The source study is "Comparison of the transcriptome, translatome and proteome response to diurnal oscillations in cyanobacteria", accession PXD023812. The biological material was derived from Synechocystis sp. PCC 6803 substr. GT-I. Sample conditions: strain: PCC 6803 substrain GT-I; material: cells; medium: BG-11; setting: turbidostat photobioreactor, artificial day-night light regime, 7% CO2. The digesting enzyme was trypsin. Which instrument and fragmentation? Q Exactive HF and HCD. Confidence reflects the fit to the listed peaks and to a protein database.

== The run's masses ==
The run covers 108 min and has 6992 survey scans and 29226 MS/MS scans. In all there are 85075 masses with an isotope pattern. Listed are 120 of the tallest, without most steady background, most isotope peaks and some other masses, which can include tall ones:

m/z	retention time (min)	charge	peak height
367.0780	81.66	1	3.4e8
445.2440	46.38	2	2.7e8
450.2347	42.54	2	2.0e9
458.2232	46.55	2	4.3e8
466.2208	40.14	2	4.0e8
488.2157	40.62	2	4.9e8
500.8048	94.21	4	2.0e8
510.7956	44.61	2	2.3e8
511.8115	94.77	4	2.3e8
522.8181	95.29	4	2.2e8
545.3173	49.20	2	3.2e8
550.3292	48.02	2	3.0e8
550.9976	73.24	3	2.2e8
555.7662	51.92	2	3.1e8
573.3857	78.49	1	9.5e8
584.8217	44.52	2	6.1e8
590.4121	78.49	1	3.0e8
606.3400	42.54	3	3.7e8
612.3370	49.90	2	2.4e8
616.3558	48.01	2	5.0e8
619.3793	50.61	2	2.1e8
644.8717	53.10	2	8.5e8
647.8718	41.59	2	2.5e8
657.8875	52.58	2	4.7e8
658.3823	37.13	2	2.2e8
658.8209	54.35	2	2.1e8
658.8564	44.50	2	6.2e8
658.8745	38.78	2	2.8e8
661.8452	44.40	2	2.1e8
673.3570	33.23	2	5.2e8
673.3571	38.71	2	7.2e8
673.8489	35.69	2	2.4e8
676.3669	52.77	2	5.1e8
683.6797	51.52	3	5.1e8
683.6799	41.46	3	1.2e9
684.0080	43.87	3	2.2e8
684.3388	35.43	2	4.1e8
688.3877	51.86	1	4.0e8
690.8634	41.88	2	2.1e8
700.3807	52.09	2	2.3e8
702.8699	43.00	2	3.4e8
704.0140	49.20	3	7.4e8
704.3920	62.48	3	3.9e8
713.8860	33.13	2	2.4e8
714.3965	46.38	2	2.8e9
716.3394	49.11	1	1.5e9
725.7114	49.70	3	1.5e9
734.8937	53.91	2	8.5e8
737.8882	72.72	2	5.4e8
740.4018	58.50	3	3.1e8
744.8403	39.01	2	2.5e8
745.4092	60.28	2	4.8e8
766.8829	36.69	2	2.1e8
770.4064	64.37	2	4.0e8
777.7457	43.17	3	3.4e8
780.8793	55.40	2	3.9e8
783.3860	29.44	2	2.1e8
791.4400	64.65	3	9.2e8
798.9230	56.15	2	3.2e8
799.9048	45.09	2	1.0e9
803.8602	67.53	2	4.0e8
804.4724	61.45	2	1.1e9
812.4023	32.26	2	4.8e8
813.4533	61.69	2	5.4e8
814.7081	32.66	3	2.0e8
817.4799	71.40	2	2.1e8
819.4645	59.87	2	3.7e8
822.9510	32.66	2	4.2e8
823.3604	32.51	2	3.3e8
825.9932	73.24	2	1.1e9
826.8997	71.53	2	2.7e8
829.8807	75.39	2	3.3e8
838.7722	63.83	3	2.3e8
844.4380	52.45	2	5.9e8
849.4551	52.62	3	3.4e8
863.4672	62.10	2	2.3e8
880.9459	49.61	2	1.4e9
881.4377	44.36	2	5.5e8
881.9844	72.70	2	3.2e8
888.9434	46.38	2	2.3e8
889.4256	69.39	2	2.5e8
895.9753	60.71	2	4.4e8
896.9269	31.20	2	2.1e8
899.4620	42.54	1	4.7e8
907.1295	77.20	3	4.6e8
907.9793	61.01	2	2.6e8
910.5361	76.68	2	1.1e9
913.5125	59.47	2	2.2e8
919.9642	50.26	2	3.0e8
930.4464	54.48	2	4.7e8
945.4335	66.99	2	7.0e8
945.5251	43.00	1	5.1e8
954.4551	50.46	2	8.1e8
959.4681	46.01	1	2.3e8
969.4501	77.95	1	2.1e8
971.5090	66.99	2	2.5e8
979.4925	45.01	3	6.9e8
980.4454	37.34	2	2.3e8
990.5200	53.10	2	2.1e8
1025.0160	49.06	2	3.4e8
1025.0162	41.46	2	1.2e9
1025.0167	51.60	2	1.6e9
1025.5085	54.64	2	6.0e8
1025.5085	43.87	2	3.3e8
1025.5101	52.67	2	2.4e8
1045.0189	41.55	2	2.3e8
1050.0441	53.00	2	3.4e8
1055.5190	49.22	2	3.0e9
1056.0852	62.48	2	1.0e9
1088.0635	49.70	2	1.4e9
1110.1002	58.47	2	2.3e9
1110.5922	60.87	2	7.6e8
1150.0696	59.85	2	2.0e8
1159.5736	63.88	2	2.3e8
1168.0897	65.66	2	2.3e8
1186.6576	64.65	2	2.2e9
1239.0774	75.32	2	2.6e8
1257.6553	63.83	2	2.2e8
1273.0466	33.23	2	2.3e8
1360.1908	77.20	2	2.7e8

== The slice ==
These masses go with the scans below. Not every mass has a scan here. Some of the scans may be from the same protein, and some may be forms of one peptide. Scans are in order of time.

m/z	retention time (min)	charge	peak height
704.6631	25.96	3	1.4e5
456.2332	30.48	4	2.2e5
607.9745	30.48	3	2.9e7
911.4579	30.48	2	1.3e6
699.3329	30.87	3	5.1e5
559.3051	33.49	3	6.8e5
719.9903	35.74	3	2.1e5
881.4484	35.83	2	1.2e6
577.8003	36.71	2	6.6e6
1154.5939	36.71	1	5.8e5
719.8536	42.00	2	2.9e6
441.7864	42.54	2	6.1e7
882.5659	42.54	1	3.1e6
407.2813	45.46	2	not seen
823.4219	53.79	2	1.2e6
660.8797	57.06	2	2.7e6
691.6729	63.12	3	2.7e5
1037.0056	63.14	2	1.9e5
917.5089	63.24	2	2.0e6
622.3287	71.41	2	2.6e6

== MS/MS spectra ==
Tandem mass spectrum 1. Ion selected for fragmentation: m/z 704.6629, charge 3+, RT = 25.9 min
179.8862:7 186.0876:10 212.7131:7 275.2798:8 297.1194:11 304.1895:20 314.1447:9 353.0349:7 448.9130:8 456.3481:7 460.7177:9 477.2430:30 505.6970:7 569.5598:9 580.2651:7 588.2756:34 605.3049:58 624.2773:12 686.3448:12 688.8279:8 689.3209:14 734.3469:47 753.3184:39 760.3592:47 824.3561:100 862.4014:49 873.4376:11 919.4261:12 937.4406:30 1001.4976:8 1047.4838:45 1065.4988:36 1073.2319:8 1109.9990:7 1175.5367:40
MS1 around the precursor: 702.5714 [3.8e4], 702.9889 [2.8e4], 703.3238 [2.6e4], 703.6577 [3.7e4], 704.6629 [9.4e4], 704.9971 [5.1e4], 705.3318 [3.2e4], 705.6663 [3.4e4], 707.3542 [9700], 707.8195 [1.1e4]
Candidate peptides: {"RGEYVEQGQQIAEM(+15.99)GSTGR": "firm"}
Source protein: Lipoprotein NlpD (nlpD, P74517)
Marked peaks:
186.0876  QG internal
314.1447  QGQ internal
477.2430  y5+
588.2756  b10++
605.3049  b5+
624.2773  y6+
689.3209  y7-CH4SO+
734.3469  b6+
753.3184  y7+
760.3592  y8-CH4SO+
824.3561  y8+
862.4014  b7+
873.4376  y9-CH4SO+
919.4261  b8+
937.4406  y9+
1001.4976  y10-CH4SO+
1047.4838  b9+
1065.4988  y10+
1175.5367  b10+

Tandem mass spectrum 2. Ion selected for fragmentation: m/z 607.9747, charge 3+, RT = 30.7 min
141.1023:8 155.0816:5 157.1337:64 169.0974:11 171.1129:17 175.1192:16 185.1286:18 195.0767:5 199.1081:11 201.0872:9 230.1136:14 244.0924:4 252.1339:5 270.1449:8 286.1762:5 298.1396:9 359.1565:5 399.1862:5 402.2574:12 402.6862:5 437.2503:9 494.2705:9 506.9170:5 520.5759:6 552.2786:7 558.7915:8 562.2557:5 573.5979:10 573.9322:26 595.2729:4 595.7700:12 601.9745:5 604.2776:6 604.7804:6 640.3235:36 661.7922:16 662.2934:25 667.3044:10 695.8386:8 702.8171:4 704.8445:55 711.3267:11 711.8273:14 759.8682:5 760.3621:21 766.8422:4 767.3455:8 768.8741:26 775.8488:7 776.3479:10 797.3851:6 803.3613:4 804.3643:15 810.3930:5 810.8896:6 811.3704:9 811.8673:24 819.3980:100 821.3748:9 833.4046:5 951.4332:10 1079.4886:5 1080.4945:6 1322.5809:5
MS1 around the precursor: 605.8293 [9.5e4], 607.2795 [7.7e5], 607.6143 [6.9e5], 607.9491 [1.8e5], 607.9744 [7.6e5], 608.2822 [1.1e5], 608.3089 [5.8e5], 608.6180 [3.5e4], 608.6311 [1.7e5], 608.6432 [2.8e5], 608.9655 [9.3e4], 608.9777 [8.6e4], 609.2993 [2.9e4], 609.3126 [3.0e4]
Candidate peptides: {"AITQEYEQQITDARR": "firm"}
Source protein: ATP synthase subunit b' (atpF2, P27183)
Marked peaks:
157.1337  a2+
175.1192  y1+
185.1286  b2+
230.1136  TQ internal
286.1762  b3+
359.1565  TQE internal
402.2574  y3+
494.2705  y8++
558.7915  y9++
601.9745  prec-H2O+++
640.3235  y10++
695.8386  y11-H2O++
704.8445  y11++
759.8682  y12-H2O++
760.3621  y12-NH3++
768.8741  y12++
810.3930  y13-H2O++
810.8896  y13-NH3++
819.3980  y13++
Probable co-eluting peptide: TPAEVNQQFHDDYVR, charge 3, m/z 606.95; its peaks: b2+ 199.1081, b3+ 270.1449, b4+ 399.1862, y3+ 437.2503, y4+ 552.2786, y5+ 667.3044, y6+ 804.3643, y7+ 951.4332, y8+ 1079.4886

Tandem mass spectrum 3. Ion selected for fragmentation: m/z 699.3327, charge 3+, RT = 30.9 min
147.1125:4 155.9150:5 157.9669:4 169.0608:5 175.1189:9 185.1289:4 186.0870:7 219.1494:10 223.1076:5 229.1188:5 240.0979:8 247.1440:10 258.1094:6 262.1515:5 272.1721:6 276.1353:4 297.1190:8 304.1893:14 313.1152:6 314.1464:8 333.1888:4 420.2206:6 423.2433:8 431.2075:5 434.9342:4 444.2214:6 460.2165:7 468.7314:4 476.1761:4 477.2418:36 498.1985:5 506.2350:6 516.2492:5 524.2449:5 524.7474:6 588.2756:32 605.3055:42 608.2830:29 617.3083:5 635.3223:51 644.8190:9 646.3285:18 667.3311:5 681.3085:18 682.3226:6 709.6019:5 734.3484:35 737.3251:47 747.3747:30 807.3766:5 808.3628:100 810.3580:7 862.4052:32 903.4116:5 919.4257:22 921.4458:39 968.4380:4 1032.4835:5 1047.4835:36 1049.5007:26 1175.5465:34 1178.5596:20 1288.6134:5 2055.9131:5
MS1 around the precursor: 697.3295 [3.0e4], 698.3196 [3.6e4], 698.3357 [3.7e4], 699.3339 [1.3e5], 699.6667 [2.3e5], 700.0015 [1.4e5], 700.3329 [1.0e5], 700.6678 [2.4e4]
Compared with scan 1, the neutral mass is about 15.99 Da lighter. Shared peaks include that scan's b5+, b6+, b7+, b8+, b9+, b10+, b10++ and y5+. Shifted by that mass: that scan's y6+ to 608.2830, y7+ to 737.3251, y8+ to 808.3628, y9+ to 921.4458, y10+ to 1049.5007.
Candidate peptides: {"RGEYVEQGQQIAEMGSTGR": "firm"}
Source protein: Lipoprotein NlpD (nlpD, P74517)
Marked peaks:
175.1189  y1+
185.1289  IA internal
186.0870  QG internal
229.1188  VE internal
240.0979  EQ-H2O internal
258.1094  EQ internal
314.1464  QGQ internal
333.1888  y3+
420.2206  y4+
460.2165  b8++
477.2418  y5+
506.2350  b4+
516.2492  y10-H2O++
524.2449  b9++
524.7474  b9++ M+1
588.2756  b10++
605.3055  b5+
608.2830  y6+
644.8190  b11++
734.3484  b6+
737.3251  y7+
808.3628  y8+
862.4052  b7+
919.4257  b8+
921.4458  y9+
1032.4835  y10-NH3+
1047.4835  b9+
1049.5007  y10+
1175.5465  b10+

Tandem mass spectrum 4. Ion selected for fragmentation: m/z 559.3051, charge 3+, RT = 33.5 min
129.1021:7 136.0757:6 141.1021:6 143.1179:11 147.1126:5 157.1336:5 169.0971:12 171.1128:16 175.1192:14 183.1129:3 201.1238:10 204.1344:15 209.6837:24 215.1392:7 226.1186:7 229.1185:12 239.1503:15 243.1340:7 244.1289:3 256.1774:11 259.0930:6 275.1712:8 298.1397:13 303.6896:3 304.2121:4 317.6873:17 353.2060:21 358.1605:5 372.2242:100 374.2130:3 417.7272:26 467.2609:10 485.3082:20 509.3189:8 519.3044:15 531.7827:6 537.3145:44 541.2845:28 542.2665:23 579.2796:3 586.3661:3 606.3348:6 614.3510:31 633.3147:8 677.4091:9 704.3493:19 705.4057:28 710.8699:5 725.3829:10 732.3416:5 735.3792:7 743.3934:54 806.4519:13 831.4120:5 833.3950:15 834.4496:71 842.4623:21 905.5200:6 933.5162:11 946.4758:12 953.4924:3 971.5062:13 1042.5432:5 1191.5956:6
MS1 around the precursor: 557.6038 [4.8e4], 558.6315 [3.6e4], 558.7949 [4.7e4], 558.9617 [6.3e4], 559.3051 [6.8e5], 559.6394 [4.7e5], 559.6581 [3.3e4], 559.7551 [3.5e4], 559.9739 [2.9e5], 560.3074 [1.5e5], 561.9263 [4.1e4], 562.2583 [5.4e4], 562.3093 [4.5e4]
Candidate peptides: {"VRPPSPAEVEELPAGK": "firm"}
Source protein: NAD(P) transhydrogenase subunit alpha (pntA, P73496)
Marked peaks:
129.1021  y1-H2O+
141.1021  PA-CO internal
147.1126  y1+
169.0971  PA internal
201.1238  EV-CO internal
204.1344  y2+
215.1392  EL-CO internal
226.1186  PAG internal
229.1185  EV internal
239.1503  b2-NH3+
243.1340  EL internal
256.1774  b2+
259.0930  EE internal
275.1712  y3+
298.1397  PAE internal
317.6873  b6++
353.2060  b7++
358.1605  EVE internal
372.2242  y4+
417.7272  b8++
467.2609  b9++
485.3082  y5+
509.3189  a5+
519.3044  b5-H2O+
531.7827  b10++
537.3145  b5+
579.2796  PPSPAE internal
614.3510  y6+
677.4091  a7+
705.4057  b7+
710.8699  y14++
725.3829  y7-H2O+
743.3934  y7+
806.4519  a8+
834.4496  b8+
842.4623  y8+
905.5200  a9+
933.5162  b9+
953.4924  y9-H2O+
971.5062  y9+
1042.5432  y10+
1191.5956  b11+

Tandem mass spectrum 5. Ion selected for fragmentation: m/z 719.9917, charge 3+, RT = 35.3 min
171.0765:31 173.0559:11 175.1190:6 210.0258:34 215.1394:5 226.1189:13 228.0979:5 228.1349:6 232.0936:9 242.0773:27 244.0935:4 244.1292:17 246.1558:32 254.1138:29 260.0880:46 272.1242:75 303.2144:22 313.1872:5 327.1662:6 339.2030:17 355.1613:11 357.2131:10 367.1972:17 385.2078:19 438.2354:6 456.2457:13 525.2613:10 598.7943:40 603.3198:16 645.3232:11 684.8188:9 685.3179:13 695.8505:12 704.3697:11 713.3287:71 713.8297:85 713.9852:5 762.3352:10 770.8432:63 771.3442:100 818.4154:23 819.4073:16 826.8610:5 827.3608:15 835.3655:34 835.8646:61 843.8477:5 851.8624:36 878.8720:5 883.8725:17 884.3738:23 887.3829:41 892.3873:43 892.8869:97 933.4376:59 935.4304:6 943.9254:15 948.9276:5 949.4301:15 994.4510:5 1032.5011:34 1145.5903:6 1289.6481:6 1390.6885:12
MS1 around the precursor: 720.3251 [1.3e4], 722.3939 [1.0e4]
Candidate peptides: {"DGSLNEN(+0.98)GGDFAGQDRFEAR at M+2": "good"}
Source protein: Valine--tRNA ligase (valS, Q55522)
Marked peaks:
173.0559  b2+
175.1190  y1+
232.0936  a3+
242.0773  b3-H2O+
246.1558  y2+
260.0880  b3+
355.1613  b4-H2O+
525.2613  y9++
598.7943  y10++
684.8188  y12++
685.3179  y12++ M+1
713.3287  y13++
713.8297  y13++ M+1
762.3352  y14-NH3++
770.8432  y14++
771.3442  y14++ M+1
835.3655  y15++
835.8646  y15++ M+1
883.8725  y16-NH3++
884.3738  y16-NH3++ M+1
892.3873  y16++
892.8869  y16++ M+1
948.9276  y17++
949.4301  y17++ M+1

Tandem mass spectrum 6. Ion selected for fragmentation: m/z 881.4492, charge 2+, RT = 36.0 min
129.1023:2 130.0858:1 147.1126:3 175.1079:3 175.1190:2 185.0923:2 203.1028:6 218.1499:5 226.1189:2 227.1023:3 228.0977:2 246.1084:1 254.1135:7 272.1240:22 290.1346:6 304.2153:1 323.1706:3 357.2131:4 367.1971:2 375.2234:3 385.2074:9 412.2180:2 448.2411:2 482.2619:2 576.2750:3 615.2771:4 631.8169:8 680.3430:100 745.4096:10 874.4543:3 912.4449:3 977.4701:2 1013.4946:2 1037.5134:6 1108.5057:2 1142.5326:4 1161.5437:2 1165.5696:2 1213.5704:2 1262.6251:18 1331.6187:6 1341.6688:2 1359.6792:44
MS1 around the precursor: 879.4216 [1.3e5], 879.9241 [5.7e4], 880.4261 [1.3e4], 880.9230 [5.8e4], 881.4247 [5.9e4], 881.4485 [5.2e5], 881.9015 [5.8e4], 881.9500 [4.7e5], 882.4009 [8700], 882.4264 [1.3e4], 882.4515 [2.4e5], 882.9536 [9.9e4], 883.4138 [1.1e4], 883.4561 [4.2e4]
Candidate peptides: {"TTSLPPQYEPTVTEAK": "firm"}
Source protein: Valine--tRNA ligase (valS, Q55522)
Marked peaks:
129.1023  y1-H2O+
130.0858  y1-NH3+
147.1126  y1+
175.1079  a2+
185.0923  b2-H2O+
203.1028  b2+
218.1499  y2+
226.1189  PQ internal
227.1023  EP internal
272.1240  b3-H2O+
290.1346  b3+
323.1706  PPQ internal
385.2074  b4-H2O+
448.2411  y4+
482.2619  b5-H2O+
615.2771  PPQYE internal
631.8169  y11++
680.3430  y12++
745.4096  y7+
874.4543  y8+
1037.5134  y9+
1165.5696  y10+
1262.6251  y11+
1341.6688  y12-H2O+
1359.6792  y12+

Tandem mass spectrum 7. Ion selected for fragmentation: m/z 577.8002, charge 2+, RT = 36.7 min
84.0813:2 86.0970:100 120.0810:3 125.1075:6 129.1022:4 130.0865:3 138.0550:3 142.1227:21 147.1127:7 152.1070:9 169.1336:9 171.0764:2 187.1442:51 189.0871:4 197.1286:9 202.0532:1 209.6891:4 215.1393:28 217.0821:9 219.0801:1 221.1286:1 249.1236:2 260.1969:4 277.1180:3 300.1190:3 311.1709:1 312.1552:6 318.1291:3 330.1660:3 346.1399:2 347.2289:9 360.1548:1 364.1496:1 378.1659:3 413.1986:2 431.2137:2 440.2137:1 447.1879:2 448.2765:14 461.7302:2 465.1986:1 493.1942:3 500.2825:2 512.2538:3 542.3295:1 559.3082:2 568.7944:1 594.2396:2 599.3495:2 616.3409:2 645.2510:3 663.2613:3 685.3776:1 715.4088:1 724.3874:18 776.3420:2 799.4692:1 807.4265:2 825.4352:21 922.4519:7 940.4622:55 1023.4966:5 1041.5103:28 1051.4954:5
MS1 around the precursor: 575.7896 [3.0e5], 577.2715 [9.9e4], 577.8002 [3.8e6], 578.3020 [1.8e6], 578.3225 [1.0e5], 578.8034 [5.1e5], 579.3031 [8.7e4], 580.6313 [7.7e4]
Candidate peptides: {"LTDTFETSLK": "firm"}
Source protein: Phasin PhaP (phaP, P73545)
Marked peaks:
84.0813  immonium K-NH3
86.0970  immonium L/I
120.0810  immonium F
129.1022  y1-H2O+
130.0865  y1-NH3+
147.1127  y1+
171.0764  TS-H2O internal
187.1442  a2+
189.0871  TS internal
197.1286  b2-H2O+
215.1393  b2+
217.0821  TD internal
221.1286  TF-CO internal
249.1236  TF internal
260.1969  y2+
277.1180  FE internal
300.1190  TDT-H2O internal
312.1552  b3-H2O+
318.1291  TDT internal
330.1660  b3+
346.1399  DTF-H2O internal
347.2289  y3+
360.1548  TFE-H2O internal
364.1496  DTF internal
378.1659  TFE internal
413.1986  b4-H2O+
431.2137  b4+
448.2765  y4+
461.7302  y8-H2O++
465.1986  TDTF internal
493.1942  DTFE internal
512.2538  y9-H2O++
559.3082  y5-H2O+
568.7944  prec-H2O++
724.3874  y6+
807.4265  y7-H2O+
825.4352  y7+
922.4519  y8-H2O+
940.4622  y8+
1023.4966  y9-H2O+
1041.5103  y9+

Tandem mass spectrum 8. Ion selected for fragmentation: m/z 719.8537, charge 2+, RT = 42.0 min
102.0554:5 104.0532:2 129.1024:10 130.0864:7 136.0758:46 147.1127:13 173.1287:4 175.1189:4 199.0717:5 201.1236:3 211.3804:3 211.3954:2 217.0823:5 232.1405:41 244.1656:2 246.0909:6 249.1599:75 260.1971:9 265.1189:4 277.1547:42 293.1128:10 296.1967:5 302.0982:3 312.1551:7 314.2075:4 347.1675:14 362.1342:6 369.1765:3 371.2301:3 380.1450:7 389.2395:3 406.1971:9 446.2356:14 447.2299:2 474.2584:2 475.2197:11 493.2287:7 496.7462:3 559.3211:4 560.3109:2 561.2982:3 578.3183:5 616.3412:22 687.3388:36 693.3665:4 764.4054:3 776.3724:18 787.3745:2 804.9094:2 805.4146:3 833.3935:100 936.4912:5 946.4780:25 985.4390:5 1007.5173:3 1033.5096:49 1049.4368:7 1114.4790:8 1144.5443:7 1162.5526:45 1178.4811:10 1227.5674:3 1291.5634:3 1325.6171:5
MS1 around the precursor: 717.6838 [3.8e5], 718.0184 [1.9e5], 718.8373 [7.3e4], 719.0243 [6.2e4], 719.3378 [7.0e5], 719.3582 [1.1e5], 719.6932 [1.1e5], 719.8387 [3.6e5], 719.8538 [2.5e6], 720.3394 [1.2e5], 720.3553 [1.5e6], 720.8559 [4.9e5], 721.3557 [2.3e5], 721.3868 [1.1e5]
Candidate peptides: {"LYESLGC(+57.02)GIVDGR": "firm"}
Source protein: NAD(P) transhydrogenase subunit alpha (pntA, P73496)
Marked peaks:
102.0554  immonium E
136.0758  immonium Y
173.1287  SL-CO internal
175.1189  y1+
199.0717  ES-H2O internal
201.1236  SL internal
217.0823  ES internal
232.1405  y2+
249.1599  a2+
265.1189  YE-CO internal
277.1547  b2+
293.1128  YE internal
347.1675  y3+
362.1342  YES-H2O internal
380.1450  YES internal
406.1971  b3+
446.2356  y4+
475.2197  b4-H2O+
493.2287  b4+
559.3211  y5+
616.3412  y6+
776.3724  y7+
833.3935  y8+
946.4780  y9+
1033.5096  y10+
1144.5443  y11-H2O+
1162.5526  y11+
1325.6171  y12+

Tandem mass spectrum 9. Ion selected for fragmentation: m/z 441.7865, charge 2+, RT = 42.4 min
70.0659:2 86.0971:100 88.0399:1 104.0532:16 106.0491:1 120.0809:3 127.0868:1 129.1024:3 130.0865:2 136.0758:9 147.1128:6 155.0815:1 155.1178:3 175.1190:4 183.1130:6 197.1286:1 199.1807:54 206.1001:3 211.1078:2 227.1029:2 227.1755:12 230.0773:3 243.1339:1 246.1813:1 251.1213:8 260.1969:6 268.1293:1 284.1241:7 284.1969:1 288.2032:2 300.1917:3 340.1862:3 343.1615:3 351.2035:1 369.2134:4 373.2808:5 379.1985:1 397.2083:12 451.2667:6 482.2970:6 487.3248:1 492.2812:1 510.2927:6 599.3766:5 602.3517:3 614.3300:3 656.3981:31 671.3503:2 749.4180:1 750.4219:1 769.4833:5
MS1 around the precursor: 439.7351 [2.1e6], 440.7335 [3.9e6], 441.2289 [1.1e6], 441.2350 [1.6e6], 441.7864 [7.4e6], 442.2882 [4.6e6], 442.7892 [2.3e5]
Candidate peptides: {"LLGPELIK": "firm"}
Source protein: ATP synthase subunit b' (atpF2, P27183)
Marked peaks:
70.0659  immonium P
86.0971  immonium L/I
127.0868  GP-CO internal
129.1024  y1-H2O+
130.0865  y1-NH3+
147.1128  y1+
155.0815  GP internal
199.1807  a2+
227.1029  PE internal
227.1755  b2+
243.1339  EL internal
260.1969  y2+
284.1241  GPE internal
284.1969  b3+
300.1917  y5++
340.1862  PEL internal
373.2808  y3+
397.2083  LGPE internal
482.2970  a5+
492.2812  b5-H2O+
510.2927  b5+
599.3766  y5+
656.3981  y6+
769.4833  y7+

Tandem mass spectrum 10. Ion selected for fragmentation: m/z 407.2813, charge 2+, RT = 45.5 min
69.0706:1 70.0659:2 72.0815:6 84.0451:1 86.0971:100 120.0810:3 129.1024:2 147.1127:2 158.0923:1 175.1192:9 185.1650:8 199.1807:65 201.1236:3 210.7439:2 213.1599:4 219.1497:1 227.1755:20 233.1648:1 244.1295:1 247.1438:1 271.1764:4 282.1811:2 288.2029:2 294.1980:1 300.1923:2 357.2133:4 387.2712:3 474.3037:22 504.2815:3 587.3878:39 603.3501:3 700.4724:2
Candidate peptides: {"LIISVLR": "firm"}
Source protein: Slr1143 protein (slr1143, P73272)
Marked peaks:
72.0815  immonium V
86.0971  immonium L/I
158.0923  y1-NH3+
175.1192  y1+
185.1650  VL-CO internal
199.1807  a2+
201.1236  IS internal
213.1599  VL internal
227.1755  b2+
271.1764  y2-NH3+
282.1811  ISV-H2O internal
288.2029  y2+
294.1980  y5++
300.1923  ISV internal
387.2712  y3+
474.3037  y4+
587.3878  y5+
700.4724  y6+

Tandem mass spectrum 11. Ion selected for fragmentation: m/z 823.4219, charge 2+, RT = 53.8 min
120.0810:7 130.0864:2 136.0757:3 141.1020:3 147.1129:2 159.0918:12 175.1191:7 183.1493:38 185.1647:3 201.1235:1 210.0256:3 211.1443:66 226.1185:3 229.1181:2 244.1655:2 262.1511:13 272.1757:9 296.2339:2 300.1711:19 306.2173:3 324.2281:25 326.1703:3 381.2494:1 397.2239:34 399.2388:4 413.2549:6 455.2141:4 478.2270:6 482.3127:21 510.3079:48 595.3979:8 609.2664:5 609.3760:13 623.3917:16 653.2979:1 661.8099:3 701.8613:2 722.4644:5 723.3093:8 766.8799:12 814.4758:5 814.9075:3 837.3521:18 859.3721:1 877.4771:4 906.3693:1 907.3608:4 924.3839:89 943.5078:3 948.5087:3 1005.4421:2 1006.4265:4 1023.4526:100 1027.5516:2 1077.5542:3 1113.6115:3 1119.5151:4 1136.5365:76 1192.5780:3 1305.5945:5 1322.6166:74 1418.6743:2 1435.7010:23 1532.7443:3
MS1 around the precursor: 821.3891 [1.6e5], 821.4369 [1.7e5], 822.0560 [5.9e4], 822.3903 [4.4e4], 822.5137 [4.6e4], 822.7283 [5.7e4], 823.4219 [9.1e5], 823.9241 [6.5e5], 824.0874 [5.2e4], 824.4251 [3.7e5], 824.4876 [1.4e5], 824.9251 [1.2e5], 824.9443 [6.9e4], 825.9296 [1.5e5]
Candidate peptides: {"LPIWLVSNNMSESR": "firm"}
Source protein: Slr0362 protein (slr0362, Q55579)
Marked peaks:
159.0918  immonium W
175.1191  y1+
183.1493  a2+
211.1443  b2+
262.1511  y2+
272.1757  IW-CO internal
296.2339  a3+
300.1711  IW internal
306.2173  b3-H2O+
324.2281  b3+
397.2239  PIW internal
399.2388  WLV internal
413.2549  IWL internal
478.2270  y4+
482.3127  a4+
510.3079  b4+
595.3979  a5+
609.2664  y5+
609.3760  PIWLV internal
623.3917  b5+
653.2979  y11-NH3++
661.8099  y11++
722.4644  b6+
723.3093  y6+
766.8799  y13++
814.9075  prec-NH3++
837.3521  y7+
906.3693  y8-H2O+
907.3608  y8-NH3+
924.3839  y8+
1005.4421  y9-H2O+
1006.4265  y9-NH3+
1023.4526  y9+
1119.5151  y10-NH3+
1136.5365  y10+
1305.5945  y11-NH3+
1322.6166  y11+
1418.6743  y12-NH3+
1435.7010  y12+
1532.7443  y13+

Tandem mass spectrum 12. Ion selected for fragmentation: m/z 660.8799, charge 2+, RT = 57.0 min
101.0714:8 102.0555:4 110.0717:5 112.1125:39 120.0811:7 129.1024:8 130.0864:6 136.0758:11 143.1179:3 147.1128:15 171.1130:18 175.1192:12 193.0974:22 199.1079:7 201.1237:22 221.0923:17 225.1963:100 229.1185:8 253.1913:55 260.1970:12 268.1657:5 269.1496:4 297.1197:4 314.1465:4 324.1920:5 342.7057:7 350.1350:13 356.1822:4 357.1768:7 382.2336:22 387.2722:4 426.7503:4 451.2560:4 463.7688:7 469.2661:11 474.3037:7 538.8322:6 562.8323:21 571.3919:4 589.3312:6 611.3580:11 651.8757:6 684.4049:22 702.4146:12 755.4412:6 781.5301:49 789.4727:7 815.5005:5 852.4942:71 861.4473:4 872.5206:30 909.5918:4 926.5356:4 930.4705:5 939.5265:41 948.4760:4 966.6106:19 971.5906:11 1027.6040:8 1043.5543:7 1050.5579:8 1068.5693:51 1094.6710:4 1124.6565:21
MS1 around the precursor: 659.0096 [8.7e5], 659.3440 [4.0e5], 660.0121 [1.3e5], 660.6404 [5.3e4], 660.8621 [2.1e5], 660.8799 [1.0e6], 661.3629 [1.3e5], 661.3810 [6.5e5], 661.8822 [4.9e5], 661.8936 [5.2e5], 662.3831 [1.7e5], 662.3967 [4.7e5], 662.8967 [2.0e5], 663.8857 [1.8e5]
Candidate peptides: {"(-17.03)-QVLAHTLDSIIK": "good"}
Source protein: Valine--tRNA ligase (valS, Q55522)
Marked peaks:
101.0714  immonium Q
110.0717  immonium H
129.1024  y1-H2O+
130.0864  y1-NH3+
147.1128  y1+
193.0974  b2-H2O+
260.1970  y2+
324.1920  b3+
463.7688  y8++
651.8757  prec-H2O++
789.4727  y7+
861.4473  b8+
926.5356  y8+
930.4705  b9-H2O+
948.4760  b9+
1043.5543  b10-H2O+

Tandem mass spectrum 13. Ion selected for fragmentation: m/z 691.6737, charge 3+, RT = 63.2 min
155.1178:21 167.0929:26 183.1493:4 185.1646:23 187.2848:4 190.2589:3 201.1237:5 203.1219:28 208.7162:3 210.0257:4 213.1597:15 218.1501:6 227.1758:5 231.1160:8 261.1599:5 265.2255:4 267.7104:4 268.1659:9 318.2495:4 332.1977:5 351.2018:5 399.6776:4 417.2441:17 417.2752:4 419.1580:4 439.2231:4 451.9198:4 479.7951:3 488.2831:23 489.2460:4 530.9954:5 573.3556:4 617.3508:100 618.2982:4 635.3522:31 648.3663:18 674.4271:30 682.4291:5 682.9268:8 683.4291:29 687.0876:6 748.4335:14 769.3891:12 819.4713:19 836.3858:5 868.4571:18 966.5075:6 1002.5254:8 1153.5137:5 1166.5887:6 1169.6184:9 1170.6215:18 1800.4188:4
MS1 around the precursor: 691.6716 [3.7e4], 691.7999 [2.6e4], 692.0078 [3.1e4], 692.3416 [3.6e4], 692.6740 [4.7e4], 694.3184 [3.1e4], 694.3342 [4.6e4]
Candidate peptides: {"VMSEEFIAAEM(+15.99)ALFAAQAK": "firm"}
Source protein: NAD(P) transhydrogenase subunit alpha (pntA, P73496)
Marked peaks:
201.1237  y2-NH3+
203.1219  a2+
218.1501  y2+
231.1160  b2+
332.1977  FIA internal
417.2441  y4+
419.1580  AAEM(+15.99) internal
488.2831  y5+
635.3522  y6+
748.4335  y7+
819.4713  y8+
836.3858  b7+
966.5075  y9+
1166.5887  y11+

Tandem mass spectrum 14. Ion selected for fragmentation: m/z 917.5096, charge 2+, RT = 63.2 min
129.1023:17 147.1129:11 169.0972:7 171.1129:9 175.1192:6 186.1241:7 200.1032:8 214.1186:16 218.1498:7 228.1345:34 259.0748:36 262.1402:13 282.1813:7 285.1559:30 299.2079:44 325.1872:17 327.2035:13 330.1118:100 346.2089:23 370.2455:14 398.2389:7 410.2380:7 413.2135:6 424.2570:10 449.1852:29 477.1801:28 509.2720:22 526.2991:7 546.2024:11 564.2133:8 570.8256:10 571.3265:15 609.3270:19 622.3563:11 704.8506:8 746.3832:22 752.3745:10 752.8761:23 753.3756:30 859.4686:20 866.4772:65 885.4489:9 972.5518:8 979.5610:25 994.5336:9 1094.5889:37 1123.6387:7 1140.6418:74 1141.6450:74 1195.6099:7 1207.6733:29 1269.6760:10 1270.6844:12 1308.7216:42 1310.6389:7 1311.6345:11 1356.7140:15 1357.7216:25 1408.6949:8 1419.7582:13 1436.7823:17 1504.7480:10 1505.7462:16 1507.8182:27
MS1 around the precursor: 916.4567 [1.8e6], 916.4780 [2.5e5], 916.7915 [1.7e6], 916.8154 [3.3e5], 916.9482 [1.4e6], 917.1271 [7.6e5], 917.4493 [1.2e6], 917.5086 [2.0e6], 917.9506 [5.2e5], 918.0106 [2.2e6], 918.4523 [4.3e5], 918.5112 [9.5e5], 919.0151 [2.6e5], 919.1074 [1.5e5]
Candidate peptides: {"IGGVAQTLDLPFLYGAAK": "firm"}
Source protein: Slr0362 protein (slr0362, Q55579)
Marked peaks:
129.1023  y1-H2O+
147.1129  y1+
171.1129  b2+
200.1032  GAA internal
214.1186  GGV internal
218.1498  y2+
228.1345  b3+
285.1559  GGVA internal
299.2079  a4+
327.2035  b4+
346.2089  y4+
370.2455  a5+
398.2389  b5+
509.2720  y5+
526.2991  b6+
622.3563  y6+
866.4772  y8+
979.5610  y9+
1094.5889  y10+
1207.6733  y11+
1308.7216  y12+
1419.7582  y13-NH3+
1436.7823  y13+
1507.8182  y14+

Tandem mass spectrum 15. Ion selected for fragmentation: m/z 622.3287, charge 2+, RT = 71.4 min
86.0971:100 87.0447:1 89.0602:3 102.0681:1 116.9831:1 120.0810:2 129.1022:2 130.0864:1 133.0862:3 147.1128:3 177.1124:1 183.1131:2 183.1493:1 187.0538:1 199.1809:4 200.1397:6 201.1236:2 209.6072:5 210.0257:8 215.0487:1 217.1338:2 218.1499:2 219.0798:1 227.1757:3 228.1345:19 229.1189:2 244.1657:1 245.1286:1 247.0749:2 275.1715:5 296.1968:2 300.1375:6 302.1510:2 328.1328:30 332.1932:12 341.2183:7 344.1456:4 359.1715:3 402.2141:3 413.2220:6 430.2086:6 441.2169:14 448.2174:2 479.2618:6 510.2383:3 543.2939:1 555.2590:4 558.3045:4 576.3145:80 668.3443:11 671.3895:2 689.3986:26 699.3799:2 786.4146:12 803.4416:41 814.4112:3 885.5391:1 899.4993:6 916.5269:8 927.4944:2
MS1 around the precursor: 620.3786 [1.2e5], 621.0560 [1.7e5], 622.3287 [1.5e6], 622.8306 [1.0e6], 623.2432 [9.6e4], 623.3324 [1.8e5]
Candidate peptides: {"C(+39.99)ALLNLPFGGAK": "fair"}
Source protein: NADP-specific glutamate dehydrogenase (gdhA, P54386), if the peptide is right
Marked peaks:
86.0971  immonium L/I
120.0810  immonium F
129.1022  y1-H2O+
130.0864  y1-NH3+
147.1128  y1+
187.0538  a2+
199.1809  LL-CO internal
200.1397  y2-H2O+
201.1236  y2-NH3+
215.0487  b2+
217.1338  PF-CO internal
218.1499  y2+
227.1757  LL internal
228.1345  LN internal
245.1286  PF internal
275.1715  y3+
300.1375  a3+
302.1510  PFG internal
328.1328  b3+
332.1932  y4+
341.2183  LLN internal
359.1715  PFGG internal
413.2220  a4+
430.2086  PFGGA internal
441.2169  b4+
479.2618  y5+
555.2590  b5+
576.3145  y6+
668.3443  b6+
689.3986  y7+
786.4146  y8-NH3+
803.4416  y8+
899.4993  y9-NH3+
916.5269  y9+

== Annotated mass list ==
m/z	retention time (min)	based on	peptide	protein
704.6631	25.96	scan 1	RGEYVEQGQQIAEM(+15.99)GSTGR	nlpD
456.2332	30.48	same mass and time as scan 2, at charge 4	AITQEYEQQITDARR	atpF2
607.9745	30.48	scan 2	AITQEYEQQITDARR	atpF2
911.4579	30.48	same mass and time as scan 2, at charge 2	AITQEYEQQITDARR	atpF2
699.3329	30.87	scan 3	RGEYVEQGQQIAEMGSTGR	nlpD
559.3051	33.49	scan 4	VRPPSPAEVEELPAGK	pntA
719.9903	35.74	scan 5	DGSLNEN(+0.98)GGDFAGQDRFEAR at M+2	valS
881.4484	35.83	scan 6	TTSLPPQYEPTVTEAK	valS
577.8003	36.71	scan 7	LTDTFETSLK	phaP
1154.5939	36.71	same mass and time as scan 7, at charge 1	LTDTFETSLK	phaP
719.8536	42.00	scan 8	LYESLGC(+57.02)GIVDGR	pntA
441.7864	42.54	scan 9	LLGPELIK	atpF2
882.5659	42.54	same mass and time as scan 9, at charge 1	LLGPELIK	atpF2
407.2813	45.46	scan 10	LIISVLR	Slr1143 protein (P73272)
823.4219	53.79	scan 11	LPIWLVSNNMSESR	Slr0362 protein (Q55579)
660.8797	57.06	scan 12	(-17.03)-QVLAHTLDSIIK	valS
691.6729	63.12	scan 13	VMSEEFIAAEM(+15.99)ALFAAQAK	pntA
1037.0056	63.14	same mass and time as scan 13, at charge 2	VMSEEFIAAEM(+15.99)ALFAAQAK	pntA
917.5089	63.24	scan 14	IGGVAQTLDLPFLYGAAK	Slr0362 protein (Q55579)
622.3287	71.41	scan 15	C(+39.99)ALLNLPFGGAK (uncertain)	gdhA, if the peptide is right

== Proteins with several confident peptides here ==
- Scans 2 and 9: 2 peptides of ATP synthase subunit b' (atpF2, P27183). These scans cover residues 57-71 and 136-143 of its 143 residues.
- Scans 4, 8 and 13: 3 peptides of NAD(P) transhydrogenase subunit alpha (pntA, P73496). These scans cover residues 68-80, 93-108 and 250-268 of its 530 residues.
- Scans 5, 6 and 12: 3 peptides of Valine--tRNA ligase (valS, Q55522). These scans cover residues 2-17, 301-320 and 700-711 of its 910 residues.
- Scans 11 and 14: 2 peptides of Slr0362 protein (slr0362, Q55579). These scans cover residues 74-105 of its 184 residues.